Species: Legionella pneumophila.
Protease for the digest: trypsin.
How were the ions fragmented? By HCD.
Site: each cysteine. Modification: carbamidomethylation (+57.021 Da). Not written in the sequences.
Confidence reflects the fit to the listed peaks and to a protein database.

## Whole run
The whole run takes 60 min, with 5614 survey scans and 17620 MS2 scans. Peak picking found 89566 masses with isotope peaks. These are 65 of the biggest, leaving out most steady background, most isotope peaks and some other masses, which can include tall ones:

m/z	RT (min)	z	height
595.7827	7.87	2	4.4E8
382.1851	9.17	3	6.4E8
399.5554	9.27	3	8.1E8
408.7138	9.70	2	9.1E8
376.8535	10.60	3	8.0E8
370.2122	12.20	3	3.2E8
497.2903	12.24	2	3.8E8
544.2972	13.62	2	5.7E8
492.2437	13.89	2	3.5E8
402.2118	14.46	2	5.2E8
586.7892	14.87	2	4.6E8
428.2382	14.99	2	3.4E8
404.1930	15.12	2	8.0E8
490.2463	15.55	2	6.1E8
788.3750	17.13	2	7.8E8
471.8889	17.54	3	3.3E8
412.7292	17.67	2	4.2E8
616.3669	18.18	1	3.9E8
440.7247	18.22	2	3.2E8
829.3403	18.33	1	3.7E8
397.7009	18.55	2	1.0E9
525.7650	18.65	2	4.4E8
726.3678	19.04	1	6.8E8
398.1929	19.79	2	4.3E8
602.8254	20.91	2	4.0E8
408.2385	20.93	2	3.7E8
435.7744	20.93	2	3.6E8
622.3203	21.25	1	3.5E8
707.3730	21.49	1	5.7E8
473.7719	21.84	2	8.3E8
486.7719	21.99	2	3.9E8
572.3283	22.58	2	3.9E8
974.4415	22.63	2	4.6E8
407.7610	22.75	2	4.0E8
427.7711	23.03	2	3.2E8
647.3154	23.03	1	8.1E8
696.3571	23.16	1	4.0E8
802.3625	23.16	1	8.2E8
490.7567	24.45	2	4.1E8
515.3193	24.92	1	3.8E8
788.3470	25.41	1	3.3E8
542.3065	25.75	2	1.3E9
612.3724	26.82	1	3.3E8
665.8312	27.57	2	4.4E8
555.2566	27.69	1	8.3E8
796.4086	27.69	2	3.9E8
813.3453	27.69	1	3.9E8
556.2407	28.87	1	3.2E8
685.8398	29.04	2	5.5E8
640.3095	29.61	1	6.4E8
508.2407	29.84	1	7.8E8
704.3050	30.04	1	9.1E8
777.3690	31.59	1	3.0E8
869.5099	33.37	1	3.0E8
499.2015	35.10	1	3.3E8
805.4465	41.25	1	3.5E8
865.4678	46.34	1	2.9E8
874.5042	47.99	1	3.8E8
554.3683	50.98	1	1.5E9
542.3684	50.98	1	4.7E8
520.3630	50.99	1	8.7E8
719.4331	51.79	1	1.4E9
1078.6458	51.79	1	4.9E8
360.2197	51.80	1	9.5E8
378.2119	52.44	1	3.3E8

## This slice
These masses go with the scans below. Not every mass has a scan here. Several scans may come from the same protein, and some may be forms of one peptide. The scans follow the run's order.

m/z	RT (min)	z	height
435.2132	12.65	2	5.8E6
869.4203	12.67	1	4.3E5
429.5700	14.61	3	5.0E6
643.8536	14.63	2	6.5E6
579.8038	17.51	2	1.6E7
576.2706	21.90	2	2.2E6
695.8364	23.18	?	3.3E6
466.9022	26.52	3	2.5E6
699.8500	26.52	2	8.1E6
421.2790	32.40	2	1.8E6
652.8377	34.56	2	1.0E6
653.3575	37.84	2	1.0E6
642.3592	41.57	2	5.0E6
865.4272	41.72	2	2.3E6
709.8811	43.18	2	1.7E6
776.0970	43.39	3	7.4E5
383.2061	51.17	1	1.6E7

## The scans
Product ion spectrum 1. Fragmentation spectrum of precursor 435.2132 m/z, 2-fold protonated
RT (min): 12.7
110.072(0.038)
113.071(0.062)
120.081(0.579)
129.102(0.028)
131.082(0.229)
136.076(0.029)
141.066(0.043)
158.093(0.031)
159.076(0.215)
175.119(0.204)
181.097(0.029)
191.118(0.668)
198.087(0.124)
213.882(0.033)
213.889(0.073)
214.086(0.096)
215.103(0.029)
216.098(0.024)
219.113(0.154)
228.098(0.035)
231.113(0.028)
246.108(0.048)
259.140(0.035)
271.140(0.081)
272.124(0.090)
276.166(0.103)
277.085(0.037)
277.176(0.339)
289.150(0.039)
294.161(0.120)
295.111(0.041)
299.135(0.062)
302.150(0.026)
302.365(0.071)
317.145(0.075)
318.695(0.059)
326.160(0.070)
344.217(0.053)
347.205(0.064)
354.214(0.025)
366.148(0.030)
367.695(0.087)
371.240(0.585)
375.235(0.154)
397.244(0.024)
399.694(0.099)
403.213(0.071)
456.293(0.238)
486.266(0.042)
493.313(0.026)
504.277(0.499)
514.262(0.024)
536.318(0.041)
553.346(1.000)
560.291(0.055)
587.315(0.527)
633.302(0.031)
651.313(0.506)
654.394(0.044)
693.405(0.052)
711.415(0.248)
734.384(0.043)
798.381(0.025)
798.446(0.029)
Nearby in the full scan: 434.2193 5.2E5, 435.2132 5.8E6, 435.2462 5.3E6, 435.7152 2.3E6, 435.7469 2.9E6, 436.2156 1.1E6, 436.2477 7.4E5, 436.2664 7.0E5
Fragment matches: y1 +R = 175.119 | y2 +T = 276.166 | y3 +V = 375.235 | y4 +E = 504.277 | y5 +M[+15.9949] = 651.313 | y5++ = 326.160 | y6 +F = 798.381 | y6++ = 399.694 | b2 +AF = 219.113 | b3 +M[+15.9949] = 366.148 | y1-NH3 = 158.093 | y2-NH3 = 259.140 | y4-H2O = 486.266 | y5-CH4SO = 587.315 | y5-H2O = 633.302 | y5-CH4SO++ = 294.161 | y6-CH4SO = 734.384 | y6-CH4SO++ = 367.695 | b3-CH4SO = 302.150 | a2 = 191.118 | prec-CH4SO++ = 403.213 | Imm-F = 120.081
Likeliest peptide: AFM[+15.9949]EVTR, probability 99%
Protein: Uncharacterized protein (lpg1183, Q5ZWA2)

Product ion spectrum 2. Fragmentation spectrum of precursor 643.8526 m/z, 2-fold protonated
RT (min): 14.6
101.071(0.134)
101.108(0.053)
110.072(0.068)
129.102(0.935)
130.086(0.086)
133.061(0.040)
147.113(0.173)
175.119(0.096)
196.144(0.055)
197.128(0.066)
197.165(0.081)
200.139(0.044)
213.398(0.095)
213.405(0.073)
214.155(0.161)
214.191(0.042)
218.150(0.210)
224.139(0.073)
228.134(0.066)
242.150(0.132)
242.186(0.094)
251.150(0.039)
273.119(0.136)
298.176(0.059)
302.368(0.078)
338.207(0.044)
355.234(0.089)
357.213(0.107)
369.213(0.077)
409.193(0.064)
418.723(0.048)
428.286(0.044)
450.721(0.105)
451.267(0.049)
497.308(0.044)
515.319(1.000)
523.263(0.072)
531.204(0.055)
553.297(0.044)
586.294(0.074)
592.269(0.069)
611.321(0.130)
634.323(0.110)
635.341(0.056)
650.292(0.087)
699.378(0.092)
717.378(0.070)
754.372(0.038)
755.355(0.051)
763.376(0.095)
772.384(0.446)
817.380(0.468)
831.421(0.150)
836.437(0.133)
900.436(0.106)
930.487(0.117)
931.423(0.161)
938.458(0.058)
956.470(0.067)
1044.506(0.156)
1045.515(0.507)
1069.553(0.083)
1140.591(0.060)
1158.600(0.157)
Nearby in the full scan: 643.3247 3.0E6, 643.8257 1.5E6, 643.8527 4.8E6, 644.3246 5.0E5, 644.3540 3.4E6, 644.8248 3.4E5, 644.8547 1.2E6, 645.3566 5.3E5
Fragment matches: y1 +K = 147.113 | y2 +A = 218.150 | y5 +PSL = 515.319 | y7 +SD = 717.378 | y8 +N = 831.421 | y9 +V = 930.487 | y10 +D = 1045.515 | y10++ = 523.263 | y11 +I = 1158.600 | b2 +KI = 242.186 | b3 +D = 357.213 | b7 = 772.384 | b9 +PS = 956.470 | b10 +L = 1069.553 | b11 +A = 1140.591 | y1-H2O = 129.102 | y1-NH3 = 130.086 | y2-H2O = 200.139 | y5-H2O = 497.308 | b5-NH3 = 553.297 | b7-H2O = 754.372 | b7-NH3 = 755.355 | b9-H2O = 938.458 | a1 = 101.108 | a2 = 214.191 | prec-NH3++ = 635.341 | internal PSL = 298.176 | internal PSLA = 369.213
Likeliest peptide: KIDVNSDPSLAK, probability 99%
Protein: LPS-assembly lipoprotein LptE (lptE, A0A2S6EZ63)

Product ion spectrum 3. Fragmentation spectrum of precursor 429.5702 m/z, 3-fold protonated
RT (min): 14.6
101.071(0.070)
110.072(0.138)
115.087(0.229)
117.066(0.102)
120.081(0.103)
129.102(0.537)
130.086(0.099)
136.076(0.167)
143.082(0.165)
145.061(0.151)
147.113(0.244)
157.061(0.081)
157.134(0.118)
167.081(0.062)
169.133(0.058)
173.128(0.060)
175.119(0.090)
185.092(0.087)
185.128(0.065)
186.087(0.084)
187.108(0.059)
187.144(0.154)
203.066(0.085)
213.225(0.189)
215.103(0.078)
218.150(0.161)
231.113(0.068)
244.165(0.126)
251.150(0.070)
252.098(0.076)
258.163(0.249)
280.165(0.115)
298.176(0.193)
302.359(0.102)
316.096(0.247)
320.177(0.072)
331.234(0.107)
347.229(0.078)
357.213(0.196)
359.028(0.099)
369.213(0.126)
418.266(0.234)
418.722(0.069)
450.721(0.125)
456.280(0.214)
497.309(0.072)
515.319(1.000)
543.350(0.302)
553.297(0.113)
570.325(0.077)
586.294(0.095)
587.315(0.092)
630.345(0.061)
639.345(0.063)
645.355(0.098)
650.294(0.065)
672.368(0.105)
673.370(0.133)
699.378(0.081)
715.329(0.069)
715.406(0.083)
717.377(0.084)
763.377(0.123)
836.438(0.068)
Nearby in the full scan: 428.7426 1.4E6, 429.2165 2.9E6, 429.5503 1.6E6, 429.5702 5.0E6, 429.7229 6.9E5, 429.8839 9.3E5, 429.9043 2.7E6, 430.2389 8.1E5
Same neutral mass as scan 2, at another charge and at about the same time. Recurring here: scan 2's b3, y1, y2, y5 and y7.
Fragment matches: y1 +K = 147.113 | y2 +A = 218.150 | y3 +L = 331.234 | y4 +S = 418.266 | y5 +P = 515.319 | y5++ = 258.163 | y6 +D = 630.345 | y7 +S = 717.377 | b3 +KID = 357.213 | b4 +V = 456.280 | b5 +N = 570.325 | y1-H2O = 129.102 | y1-NH3 = 130.086 | y5-H2O = 497.309 | b5-NH3 = 553.297 | b6-H2O = 639.345 | b6-H2O++ = 320.177 | internal PSL-H2O = 280.165 | internal PSL = 298.176 | internal PSLA = 369.213
Likeliest peptide: KIDVNSDPSLAK, probability 99%
Protein: LPS-assembly lipoprotein LptE (lptE, A0A2S6EZ63)

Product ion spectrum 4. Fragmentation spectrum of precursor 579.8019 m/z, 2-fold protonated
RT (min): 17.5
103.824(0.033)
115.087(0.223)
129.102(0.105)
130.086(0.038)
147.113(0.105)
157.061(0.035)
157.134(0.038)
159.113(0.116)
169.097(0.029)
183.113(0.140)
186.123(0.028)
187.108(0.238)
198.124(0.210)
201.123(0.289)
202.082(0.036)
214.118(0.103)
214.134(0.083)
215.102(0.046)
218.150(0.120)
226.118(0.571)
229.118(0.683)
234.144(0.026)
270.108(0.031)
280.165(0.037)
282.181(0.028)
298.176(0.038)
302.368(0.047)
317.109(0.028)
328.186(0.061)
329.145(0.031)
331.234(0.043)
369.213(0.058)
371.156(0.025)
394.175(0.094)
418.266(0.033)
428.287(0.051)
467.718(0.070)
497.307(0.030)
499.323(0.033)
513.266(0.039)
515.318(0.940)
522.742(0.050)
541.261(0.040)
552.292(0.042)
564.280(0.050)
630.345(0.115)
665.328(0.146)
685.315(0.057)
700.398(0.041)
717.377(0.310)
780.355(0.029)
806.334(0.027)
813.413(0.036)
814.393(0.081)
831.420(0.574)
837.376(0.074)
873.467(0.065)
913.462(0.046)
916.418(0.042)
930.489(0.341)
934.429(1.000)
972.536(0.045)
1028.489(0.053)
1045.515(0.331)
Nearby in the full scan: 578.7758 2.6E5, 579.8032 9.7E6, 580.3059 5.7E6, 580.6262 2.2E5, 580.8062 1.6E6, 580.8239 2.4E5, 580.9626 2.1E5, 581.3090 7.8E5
Compared with scan 3, the neutral mass is about 128.10 Da lighter. Recurring here: that scan's y1, y2, y3, y4, y5, y6 and y7. Moved by the same mass: that scan's b3 to 229.118 (b2 here), b4 to 328.186 (b3 here).
Fragment matches: y1 +K = 147.113 | y2 +A = 218.150 | y3 +L = 331.234 | y4 +S = 418.266 | y5 +P = 515.318 | y6 +D = 630.345 | y7 +S = 717.377 | y8 +N = 831.420 | y9 +V = 930.489 | y10 +D = 1045.515 | b2 +ID = 229.118 | b3 +V = 328.186 | y1-H2O = 129.102 | y1-NH3 = 130.086 | y5-H2O = 497.307 | y8-H2O = 813.413 | y8-NH3 = 814.393 | y9-NH3 = 913.462 | y10-NH3 = 1028.489 | a2 = 201.123 | internal VN-CO = 186.123 | internal DV-CO = 187.108 | internal NS = 202.082 | internal VN = 214.118 | internal DV = 215.102 | internal PSL-H2O = 280.165 | internal PSL = 298.176 | internal NSD = 317.109 | internal DVN = 329.145 | internal PSLA = 369.213
Likeliest peptide: IDVNSDPSLAK, probability 99%
Protein: LPS-assembly lipoprotein LptE (lptE, A0A2S6EZ63)

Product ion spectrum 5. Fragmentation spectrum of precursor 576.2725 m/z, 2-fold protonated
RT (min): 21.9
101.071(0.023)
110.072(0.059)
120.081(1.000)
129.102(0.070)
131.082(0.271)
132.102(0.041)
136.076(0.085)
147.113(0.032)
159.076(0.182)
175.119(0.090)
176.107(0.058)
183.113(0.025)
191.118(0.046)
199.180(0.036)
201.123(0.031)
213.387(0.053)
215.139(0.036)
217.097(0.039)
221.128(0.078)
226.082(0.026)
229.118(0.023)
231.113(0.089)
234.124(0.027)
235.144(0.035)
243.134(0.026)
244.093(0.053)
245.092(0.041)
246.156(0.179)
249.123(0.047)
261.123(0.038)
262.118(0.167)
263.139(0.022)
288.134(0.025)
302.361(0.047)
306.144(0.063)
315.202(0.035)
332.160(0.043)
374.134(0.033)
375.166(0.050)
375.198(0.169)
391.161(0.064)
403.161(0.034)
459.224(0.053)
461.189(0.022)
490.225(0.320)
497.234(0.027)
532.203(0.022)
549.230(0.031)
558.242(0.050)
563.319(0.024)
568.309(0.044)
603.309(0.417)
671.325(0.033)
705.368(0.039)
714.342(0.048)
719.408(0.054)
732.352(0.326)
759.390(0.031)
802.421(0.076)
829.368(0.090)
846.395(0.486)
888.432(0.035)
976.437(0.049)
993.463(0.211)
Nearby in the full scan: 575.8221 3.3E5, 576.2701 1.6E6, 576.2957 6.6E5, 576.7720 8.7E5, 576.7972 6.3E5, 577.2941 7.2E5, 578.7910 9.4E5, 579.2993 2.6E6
Fragment matches: y1 +R = 175.119 | y2 +A = 246.156 | y3 +E = 375.198 | y4 +D = 490.225 | y5 +L = 603.309 | y6 +E = 732.352 | y7 +N = 846.395 | y8 +F = 993.463 | y8++ = 497.234 | b2 +SA = 159.076 | b3 +F = 306.144 | b5 +NE = 549.230 | y6-H2O = 714.342 | y7-NH3 = 829.368 | y8-NH3 = 976.437 | b3-H2O = 288.134 | b4-NH3 = 403.161 | b5-NH3 = 532.203 | a2 = 131.082 | internal LD-CO = 201.123 | internal EL-CO = 215.139 | internal NE-H2O = 226.082 | internal LD = 229.118 | internal FN-CO = 234.124 | internal EL = 243.134 | internal NE = 244.093 | internal FN = 262.118 | internal FNE = 391.161 | Imm-F = 120.081
Likeliest peptide: SAFNELDEAR, probability 99%
Protein: DNA 3'-5' helicase (uvrD, A0A128ZXL9)

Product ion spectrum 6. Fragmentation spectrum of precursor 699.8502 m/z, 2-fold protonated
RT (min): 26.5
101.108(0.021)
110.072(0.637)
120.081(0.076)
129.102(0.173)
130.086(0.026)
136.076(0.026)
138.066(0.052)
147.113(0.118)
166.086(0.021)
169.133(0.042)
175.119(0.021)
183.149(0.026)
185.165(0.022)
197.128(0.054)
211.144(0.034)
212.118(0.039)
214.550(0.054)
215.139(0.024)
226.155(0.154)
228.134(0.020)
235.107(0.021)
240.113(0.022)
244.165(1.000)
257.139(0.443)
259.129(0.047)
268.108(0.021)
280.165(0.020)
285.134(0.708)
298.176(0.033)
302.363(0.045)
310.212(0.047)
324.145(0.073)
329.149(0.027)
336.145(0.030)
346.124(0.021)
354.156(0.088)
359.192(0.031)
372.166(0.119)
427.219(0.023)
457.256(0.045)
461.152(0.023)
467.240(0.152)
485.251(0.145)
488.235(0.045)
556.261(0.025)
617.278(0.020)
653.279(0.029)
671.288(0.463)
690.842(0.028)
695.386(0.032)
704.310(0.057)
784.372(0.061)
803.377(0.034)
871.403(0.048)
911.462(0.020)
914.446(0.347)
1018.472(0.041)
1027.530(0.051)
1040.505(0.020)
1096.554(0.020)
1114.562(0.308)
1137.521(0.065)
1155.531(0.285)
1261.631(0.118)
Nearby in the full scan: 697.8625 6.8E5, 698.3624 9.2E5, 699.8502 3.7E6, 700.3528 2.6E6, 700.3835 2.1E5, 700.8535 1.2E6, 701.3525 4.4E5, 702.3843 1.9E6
Fragment matches: y1 +K = 147.113 | y2 +P = 244.165 | y3 +D = 359.192 | y4 +E = 488.235 | y5 +E = 617.278 | y6 +S = 704.310 | y8 +PL = 914.446 | y9 +L = 1027.530 | y10 +S = 1114.562 | y11 +F = 1261.631 | b2 +HF = 285.134 | b3 +S = 372.166 | b4 +L = 485.251 | b6 +PL = 695.386 | b8 +SE = 911.462 | b9 +E = 1040.505 | b10 +D = 1155.531 | y1-H2O = 129.102 | y1-NH3 = 130.086 | y2-H2O = 226.155 | y10-H2O = 1096.554 | b3-H2O = 354.156 | b4-H2O = 467.240 | b10-H2O = 1137.521 | a2 = 257.139 | a4 = 457.256 | prec-H2O++ = 690.842 | internal LP-CO = 183.149 | internal LP = 211.144 | internal FS = 235.107 | internal SLP-H2O = 280.165 | internal SLP = 298.176 | internal SEE = 346.124 | internal PLSE = 427.219 | internal SEED = 461.152 | internal PLSEE = 556.261 | internal PLSEED = 671.288 | Imm-K = 101.108 | Imm-H = 110.072 | Imm-F = 120.081
Likeliest peptide: HFSLPLSEEDPK, probability 99%
Protein: Uncharacterized protein (lpg1183, Q5ZWA2)

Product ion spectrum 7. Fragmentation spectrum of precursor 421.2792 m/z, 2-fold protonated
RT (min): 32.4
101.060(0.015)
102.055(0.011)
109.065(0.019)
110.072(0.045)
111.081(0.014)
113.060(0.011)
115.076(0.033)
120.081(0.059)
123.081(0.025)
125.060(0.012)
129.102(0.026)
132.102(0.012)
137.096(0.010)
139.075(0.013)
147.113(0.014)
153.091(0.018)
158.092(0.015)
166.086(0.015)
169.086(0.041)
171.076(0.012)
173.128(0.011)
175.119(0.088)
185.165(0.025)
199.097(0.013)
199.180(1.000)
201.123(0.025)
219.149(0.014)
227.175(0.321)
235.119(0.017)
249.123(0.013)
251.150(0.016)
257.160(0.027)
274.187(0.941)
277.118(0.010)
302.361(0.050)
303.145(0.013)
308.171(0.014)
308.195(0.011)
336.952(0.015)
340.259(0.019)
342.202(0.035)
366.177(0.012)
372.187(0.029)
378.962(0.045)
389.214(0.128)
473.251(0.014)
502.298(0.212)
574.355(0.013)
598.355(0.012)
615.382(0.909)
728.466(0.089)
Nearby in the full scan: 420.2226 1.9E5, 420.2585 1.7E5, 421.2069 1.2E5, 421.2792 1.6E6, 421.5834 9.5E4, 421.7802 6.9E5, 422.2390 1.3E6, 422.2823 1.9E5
Fragment matches: y1 +R = 175.119 | y2 +V = 274.187 | y3 +D = 389.214 | y4 +I = 502.298 | y5 +I = 615.382 | y5++ = 308.195 | y6 +I = 728.466 | b2 +LI = 227.175 | b3 +I = 340.259 | y1-NH3 = 158.092 | y2-NH3 = 257.160 | y3-NH3 = 372.187 | y5-NH3 = 598.355 | a2 = 199.180 | internal IID = 342.202
Likeliest peptide: LIIIDVR, probability 99%
Protein: Sulfurtransferase (I8Y58_000048, A0AAN5KNC7)

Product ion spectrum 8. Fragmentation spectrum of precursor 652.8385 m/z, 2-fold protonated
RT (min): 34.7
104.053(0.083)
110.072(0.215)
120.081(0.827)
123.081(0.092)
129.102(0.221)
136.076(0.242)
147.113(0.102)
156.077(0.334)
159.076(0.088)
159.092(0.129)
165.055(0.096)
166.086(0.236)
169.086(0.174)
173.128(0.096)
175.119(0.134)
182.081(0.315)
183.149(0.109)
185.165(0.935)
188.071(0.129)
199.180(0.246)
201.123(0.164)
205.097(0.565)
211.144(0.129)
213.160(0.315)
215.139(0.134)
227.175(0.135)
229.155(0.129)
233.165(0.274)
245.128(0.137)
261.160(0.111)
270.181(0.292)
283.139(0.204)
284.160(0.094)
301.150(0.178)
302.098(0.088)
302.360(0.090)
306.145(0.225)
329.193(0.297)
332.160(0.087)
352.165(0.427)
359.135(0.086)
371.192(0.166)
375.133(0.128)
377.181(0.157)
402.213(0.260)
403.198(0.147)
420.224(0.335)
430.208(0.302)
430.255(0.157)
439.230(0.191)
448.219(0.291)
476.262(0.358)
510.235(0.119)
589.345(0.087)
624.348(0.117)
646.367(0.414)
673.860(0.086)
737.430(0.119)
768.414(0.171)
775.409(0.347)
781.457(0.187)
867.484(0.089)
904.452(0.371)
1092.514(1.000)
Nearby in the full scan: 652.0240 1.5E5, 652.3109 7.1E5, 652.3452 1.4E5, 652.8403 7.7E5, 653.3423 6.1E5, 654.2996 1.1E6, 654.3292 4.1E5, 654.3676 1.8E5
Fragment matches: y1 +R = 175.119 | y3 +PG = 329.193 | y4 +F = 476.262 | y5 +I = 589.345 | y6 +G = 646.367 | y7 +E = 775.409 | y8 +E = 904.452 | y10 +GM = 1092.514 | b2 +LV = 213.160 | b3 +G = 270.181 | a2 = 185.165 | Imm-M = 104.053 | Imm-F = 120.081
Likeliest peptide: LVGMEEGIFPGR, probability 99%
Protein: DNA 3'-5' helicase (uvrD, A0A128ZXL9)

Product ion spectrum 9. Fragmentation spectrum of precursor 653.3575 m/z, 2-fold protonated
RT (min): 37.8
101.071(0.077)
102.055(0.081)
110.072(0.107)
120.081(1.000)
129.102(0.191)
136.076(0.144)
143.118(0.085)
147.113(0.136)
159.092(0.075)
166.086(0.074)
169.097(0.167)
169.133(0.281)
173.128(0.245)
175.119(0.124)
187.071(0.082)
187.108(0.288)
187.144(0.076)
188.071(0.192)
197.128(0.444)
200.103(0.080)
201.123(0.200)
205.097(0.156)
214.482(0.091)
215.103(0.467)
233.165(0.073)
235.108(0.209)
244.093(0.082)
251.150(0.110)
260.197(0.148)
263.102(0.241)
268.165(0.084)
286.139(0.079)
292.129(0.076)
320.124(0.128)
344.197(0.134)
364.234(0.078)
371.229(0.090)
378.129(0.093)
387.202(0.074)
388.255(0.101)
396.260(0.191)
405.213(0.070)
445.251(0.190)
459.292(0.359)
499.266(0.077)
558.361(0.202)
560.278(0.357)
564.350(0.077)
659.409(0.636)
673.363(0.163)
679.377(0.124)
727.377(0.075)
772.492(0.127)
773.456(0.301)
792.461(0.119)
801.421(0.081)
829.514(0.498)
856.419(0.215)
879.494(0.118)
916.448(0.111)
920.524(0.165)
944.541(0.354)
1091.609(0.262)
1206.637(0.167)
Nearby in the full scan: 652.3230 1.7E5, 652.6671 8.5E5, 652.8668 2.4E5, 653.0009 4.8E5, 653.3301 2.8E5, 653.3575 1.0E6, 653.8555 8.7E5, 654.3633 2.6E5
Fragment matches: y1 +K = 147.113 | y2 +L = 260.197 | y3 +Q = 388.255 | y4 +A = 459.292 | y5 +V = 558.361 | y6 +T = 659.409 | y7 +L = 772.492 | y8 +G = 829.514 | y9 +D = 944.541 | y10 +F = 1091.609 | y11 +D = 1206.637 | b2 +VD = 215.103 | y1-H2O = 129.102 | y3-NH3 = 371.229 | a2 = 187.108 | internal TV-CO = 173.128 | internal AQ = 200.103 | internal TV = 201.123 | internal DF-CO = 235.108 | internal DF = 263.102 | internal DGL = 286.139 | internal FDG = 320.124 | internal DFD = 378.129 | Imm-Q = 101.071 | Imm-F = 120.081
Likeliest peptide: VDFDGLTVAQLK, probability 99%
Protein: Uncharacterized protein (lpg1183, Q5ZWA2)

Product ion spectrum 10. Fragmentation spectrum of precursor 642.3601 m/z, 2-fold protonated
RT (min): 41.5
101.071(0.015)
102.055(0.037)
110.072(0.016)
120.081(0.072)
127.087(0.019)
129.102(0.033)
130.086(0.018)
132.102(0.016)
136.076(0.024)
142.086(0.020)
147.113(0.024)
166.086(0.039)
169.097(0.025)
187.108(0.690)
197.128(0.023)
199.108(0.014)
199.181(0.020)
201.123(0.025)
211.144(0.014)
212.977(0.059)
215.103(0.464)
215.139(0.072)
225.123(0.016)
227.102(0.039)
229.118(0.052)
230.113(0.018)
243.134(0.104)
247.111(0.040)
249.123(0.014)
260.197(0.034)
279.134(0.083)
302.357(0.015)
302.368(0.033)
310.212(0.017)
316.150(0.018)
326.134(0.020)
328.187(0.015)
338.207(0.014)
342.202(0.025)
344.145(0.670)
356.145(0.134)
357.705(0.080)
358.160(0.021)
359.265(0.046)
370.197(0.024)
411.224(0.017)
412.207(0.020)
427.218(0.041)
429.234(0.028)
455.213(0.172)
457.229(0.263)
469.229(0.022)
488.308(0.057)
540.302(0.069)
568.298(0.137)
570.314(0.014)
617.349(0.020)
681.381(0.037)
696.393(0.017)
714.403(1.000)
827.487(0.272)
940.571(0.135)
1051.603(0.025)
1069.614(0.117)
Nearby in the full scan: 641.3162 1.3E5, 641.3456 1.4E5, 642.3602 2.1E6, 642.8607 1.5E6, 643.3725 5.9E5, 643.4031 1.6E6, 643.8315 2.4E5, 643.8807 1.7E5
Fragment matches: y1 +K = 147.113 | y2 +L = 260.197 | y3 +V = 359.265 | y4 +E = 488.308 | y5 +E = 617.349 | y6 +P = 714.403 | y6++ = 357.705 | y7 +I = 827.487 | y8 +L = 940.571 | y9 +E = 1069.614 | b2 +DV = 215.103 | b3 +E = 344.145 | b4 +L = 457.229 | b5 +I = 570.314 | y1-H2O = 129.102 | y1-NH3 = 130.086 | y6-H2O = 696.393 | y9-H2O = 1051.603 | b3-H2O = 326.134 | a2 = 187.108 | a3 = 316.150 | a4 = 429.234 | internal PE-CO = 199.108 | internal VE-CO = 201.123 | internal IP = 211.144 | internal EL-CO = 215.139 | internal EL-H2O = 225.123 | internal PE = 227.102 | internal VE = 229.118 | internal EL = 243.134 | internal VEL = 342.202 | internal PEE = 356.145 | internal EEV = 358.160 | internal PEEV = 455.213 | internal IPEE = 469.229 | internal PEEVL = 568.298 | Imm-E = 102.055
Likeliest peptide: DVELIPEEVLK, probability 99%
Protein: Uncharacterized protein (lpg1183, Q5ZWA2)

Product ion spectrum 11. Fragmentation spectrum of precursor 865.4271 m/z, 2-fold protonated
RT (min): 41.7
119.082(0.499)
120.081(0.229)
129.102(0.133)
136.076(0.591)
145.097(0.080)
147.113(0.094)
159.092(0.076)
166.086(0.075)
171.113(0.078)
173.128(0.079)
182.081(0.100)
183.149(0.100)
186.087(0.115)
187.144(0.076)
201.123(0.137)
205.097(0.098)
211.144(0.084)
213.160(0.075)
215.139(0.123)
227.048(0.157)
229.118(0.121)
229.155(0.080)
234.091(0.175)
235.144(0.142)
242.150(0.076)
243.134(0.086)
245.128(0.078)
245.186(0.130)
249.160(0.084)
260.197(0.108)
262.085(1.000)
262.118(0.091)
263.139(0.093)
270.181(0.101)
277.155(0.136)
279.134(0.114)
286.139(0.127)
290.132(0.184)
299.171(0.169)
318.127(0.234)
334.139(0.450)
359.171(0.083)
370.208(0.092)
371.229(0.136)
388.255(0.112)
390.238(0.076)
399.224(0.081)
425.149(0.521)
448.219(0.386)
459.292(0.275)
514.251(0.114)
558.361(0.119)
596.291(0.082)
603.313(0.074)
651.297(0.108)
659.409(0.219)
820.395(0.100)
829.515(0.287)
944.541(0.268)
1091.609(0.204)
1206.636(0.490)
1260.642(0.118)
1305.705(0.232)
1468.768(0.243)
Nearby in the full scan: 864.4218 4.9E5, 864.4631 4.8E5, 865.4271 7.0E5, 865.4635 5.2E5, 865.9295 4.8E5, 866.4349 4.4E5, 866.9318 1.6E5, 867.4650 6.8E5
Compared with scan 9, this peptide measures about 424.14 Da heavier. The peaks in common include scan 9's y3, y4, y5, y6, y8, y9, y10 and y11.
Fragment matches: y1 +K = 147.113 | y2 +L = 260.197 | y3 +Q = 388.255 | y4 +A = 459.292 | y5 +V = 558.361 | y6 +T = 659.409 | y8 +GL = 829.515 | y9 +D = 944.541 | y10 +F = 1091.609 | y11 +D = 1206.636 | y12 +V = 1305.705 | y13 +Y = 1468.768 | b2 +TC = 262.085 | b3 +Y = 425.149 | y1-H2O = 129.102 | y3-NH3 = 371.229 | a2 = 234.091 | internal GL = 171.113 | internal TV-CO = 173.128 | internal LT-CO = 187.144 | internal TV = 201.123 | internal LT = 215.139 | internal YV-CO = 235.144 | internal QL = 242.150 | internal YV = 263.139 | internal DGL = 286.139 | internal VAQ = 299.171 | Imm-F = 120.081 | Imm-Y = 136.076
Likeliest peptide: TCYVDFDGLTVAQLK, probability 99%
Protein: Uncharacterized protein (lpg1183, Q5ZWA2)

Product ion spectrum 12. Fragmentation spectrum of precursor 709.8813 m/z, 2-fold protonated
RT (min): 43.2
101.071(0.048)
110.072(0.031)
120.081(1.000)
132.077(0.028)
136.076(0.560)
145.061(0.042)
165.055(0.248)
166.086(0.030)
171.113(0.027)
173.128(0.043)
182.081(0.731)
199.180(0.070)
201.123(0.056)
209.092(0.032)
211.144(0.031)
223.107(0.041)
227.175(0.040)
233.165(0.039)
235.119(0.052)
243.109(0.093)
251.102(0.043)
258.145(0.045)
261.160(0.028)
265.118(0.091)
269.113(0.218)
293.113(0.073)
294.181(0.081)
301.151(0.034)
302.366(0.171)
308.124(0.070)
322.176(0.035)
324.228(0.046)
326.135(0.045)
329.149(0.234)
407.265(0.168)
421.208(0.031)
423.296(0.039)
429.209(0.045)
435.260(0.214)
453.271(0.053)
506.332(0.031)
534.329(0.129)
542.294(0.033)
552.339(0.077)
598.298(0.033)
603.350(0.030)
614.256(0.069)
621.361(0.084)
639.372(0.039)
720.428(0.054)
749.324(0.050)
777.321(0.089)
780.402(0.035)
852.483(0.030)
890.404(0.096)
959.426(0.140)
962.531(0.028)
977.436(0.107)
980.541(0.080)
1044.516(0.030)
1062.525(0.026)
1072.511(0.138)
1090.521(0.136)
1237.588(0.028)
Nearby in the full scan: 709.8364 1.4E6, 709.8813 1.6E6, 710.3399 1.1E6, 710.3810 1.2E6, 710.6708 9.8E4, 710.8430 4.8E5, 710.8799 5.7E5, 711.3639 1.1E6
Fragment matches: y1 +Y = 182.081 | y2 +S = 269.113 | y3 +G = 326.135 | b4 = 453.271 | b5 +V = 552.339 | b6 +S = 639.372 | b8 +VN = 852.483 | b9 +Q = 980.541 | y2-H2O = 251.102 | y3-H2O = 308.124 | y4-H2O = 421.208 | b2-H2O = 209.092 | b3-H2O = 322.176 | b4-H2O = 435.260 | b5-H2O = 534.329 | b6-H2O = 621.361 | b7-H2O = 720.428 | b9-H2O = 962.531 | internal LGS = 258.145 | internal SVN = 301.151 | internal PII = 324.228 | internal PIIV = 423.296 | internal SVNQ = 429.209 | Imm-Q = 101.071 | Imm-Y = 136.076
Likeliest peptide: EPIIVSVNQLGSY, probability 99%
Protein: Tol-Pal system protein TolR (tolR, A0A128W0C9)

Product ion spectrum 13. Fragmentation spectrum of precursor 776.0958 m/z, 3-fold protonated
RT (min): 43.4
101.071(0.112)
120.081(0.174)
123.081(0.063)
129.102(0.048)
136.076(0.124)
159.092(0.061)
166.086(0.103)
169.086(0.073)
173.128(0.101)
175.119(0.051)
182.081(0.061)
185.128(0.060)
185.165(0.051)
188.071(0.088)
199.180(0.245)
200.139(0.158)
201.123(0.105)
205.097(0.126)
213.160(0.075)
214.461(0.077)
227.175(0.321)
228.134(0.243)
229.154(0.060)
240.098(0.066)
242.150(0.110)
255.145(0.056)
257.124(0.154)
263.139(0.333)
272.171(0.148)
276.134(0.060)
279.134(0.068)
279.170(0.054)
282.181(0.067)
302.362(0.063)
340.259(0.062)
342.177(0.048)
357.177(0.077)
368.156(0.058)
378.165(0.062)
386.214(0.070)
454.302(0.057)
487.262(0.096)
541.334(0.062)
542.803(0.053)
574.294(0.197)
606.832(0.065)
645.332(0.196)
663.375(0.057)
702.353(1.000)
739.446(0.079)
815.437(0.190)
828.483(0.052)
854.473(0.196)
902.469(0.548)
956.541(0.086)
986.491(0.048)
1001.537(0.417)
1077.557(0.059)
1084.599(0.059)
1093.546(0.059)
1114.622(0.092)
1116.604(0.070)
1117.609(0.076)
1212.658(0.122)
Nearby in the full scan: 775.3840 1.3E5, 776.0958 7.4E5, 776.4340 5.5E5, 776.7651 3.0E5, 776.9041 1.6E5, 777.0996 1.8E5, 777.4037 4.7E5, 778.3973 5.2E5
Fragment matches: y1 +R = 175.119 | y2 +P = 272.171 | y3 +N = 386.214 | y4 +T = 487.262 | y5 +S = 574.294 | y6 +A = 645.332 | y7 +G = 702.353 | y8 +I = 815.437 | y9 +S = 902.469 | y10 +V = 1001.537 | y11 +I = 1114.622 | b2 +LI = 227.175 | b3 +I = 340.259 | b4 +N = 454.302 | b5 +S = 541.334 | b8 +SSL = 828.483 | b9 +Q = 956.541 | b10 +Q = 1084.599 | b11 +Q = 1212.658 | y2-NH3 = 255.145 | a2 = 199.180 | internal SL-CO = 173.128 | internal IV-CO = 185.165 | internal IN-CO = 200.139 | internal SL = 201.123 | internal IV = 213.160 | internal IN = 228.134 | internal LQ = 242.150 | internal QQ = 257.124 | Imm-Q = 101.071
Likeliest peptide: LIINSSSLQQQIVSIGASTNPR, probability 99%
Protein: LPS-assembly lipoprotein LptE (lptE, A0A2S6EZ63)

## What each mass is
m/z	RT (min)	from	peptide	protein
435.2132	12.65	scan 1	AFM[+15.9949]EVTR	Uncharacterized protein (Q5ZWA2)
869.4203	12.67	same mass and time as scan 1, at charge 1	AFM[+15.9949]EVTR	Uncharacterized protein (Q5ZWA2)
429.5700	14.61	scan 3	KIDVNSDPSLAK	lptE
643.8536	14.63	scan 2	KIDVNSDPSLAK	lptE
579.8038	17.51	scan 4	IDVNSDPSLAK	lptE
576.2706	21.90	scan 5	SAFNELDEAR	uvrD
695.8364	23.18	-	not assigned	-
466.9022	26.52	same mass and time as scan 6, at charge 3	HFSLPLSEEDPK	Uncharacterized protein (Q5ZWA2)
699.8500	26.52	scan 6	HFSLPLSEEDPK	Uncharacterized protein (Q5ZWA2)
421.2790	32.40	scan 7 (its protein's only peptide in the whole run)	LIIIDVR	Sulfurtransferase (A0AAN5KNC7) (rests on one peptide)
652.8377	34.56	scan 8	LVGMEEGIFPGR	uvrD
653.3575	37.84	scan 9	VDFDGLTVAQLK	Uncharacterized protein (Q5ZWA2)
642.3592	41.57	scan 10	DVELIPEEVLK	Uncharacterized protein (Q5ZWA2)
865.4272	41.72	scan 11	TCYVDFDGLTVAQLK	Uncharacterized protein (Q5ZWA2)
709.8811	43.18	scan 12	EPIIVSVNQLGSY	tolR
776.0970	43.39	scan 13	LIINSSSLQQQIVSIGASTNPR	lptE
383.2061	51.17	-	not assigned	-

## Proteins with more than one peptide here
- Scans 1, 6, 9, 10 and 11: 5 peptides of Uncharacterized protein (lpg1183, Q5ZWA2). These scans cover residues 40-50, 73-87 and 127-145 of its 630 residues.
- Scans 2, 3, 4 and 13: 3 peptides of LPS-assembly lipoprotein LptE (lptE, A0A2S6EZ63). These scans cover residues 60-71 and 74-95 of its 163 residues.
- Scans 5 and 8: 2 peptides of DNA 3'-5' helicase (uvrD, A0A128ZXL9). These scans cover residues 322-331 and 573-584 of its 721 residues.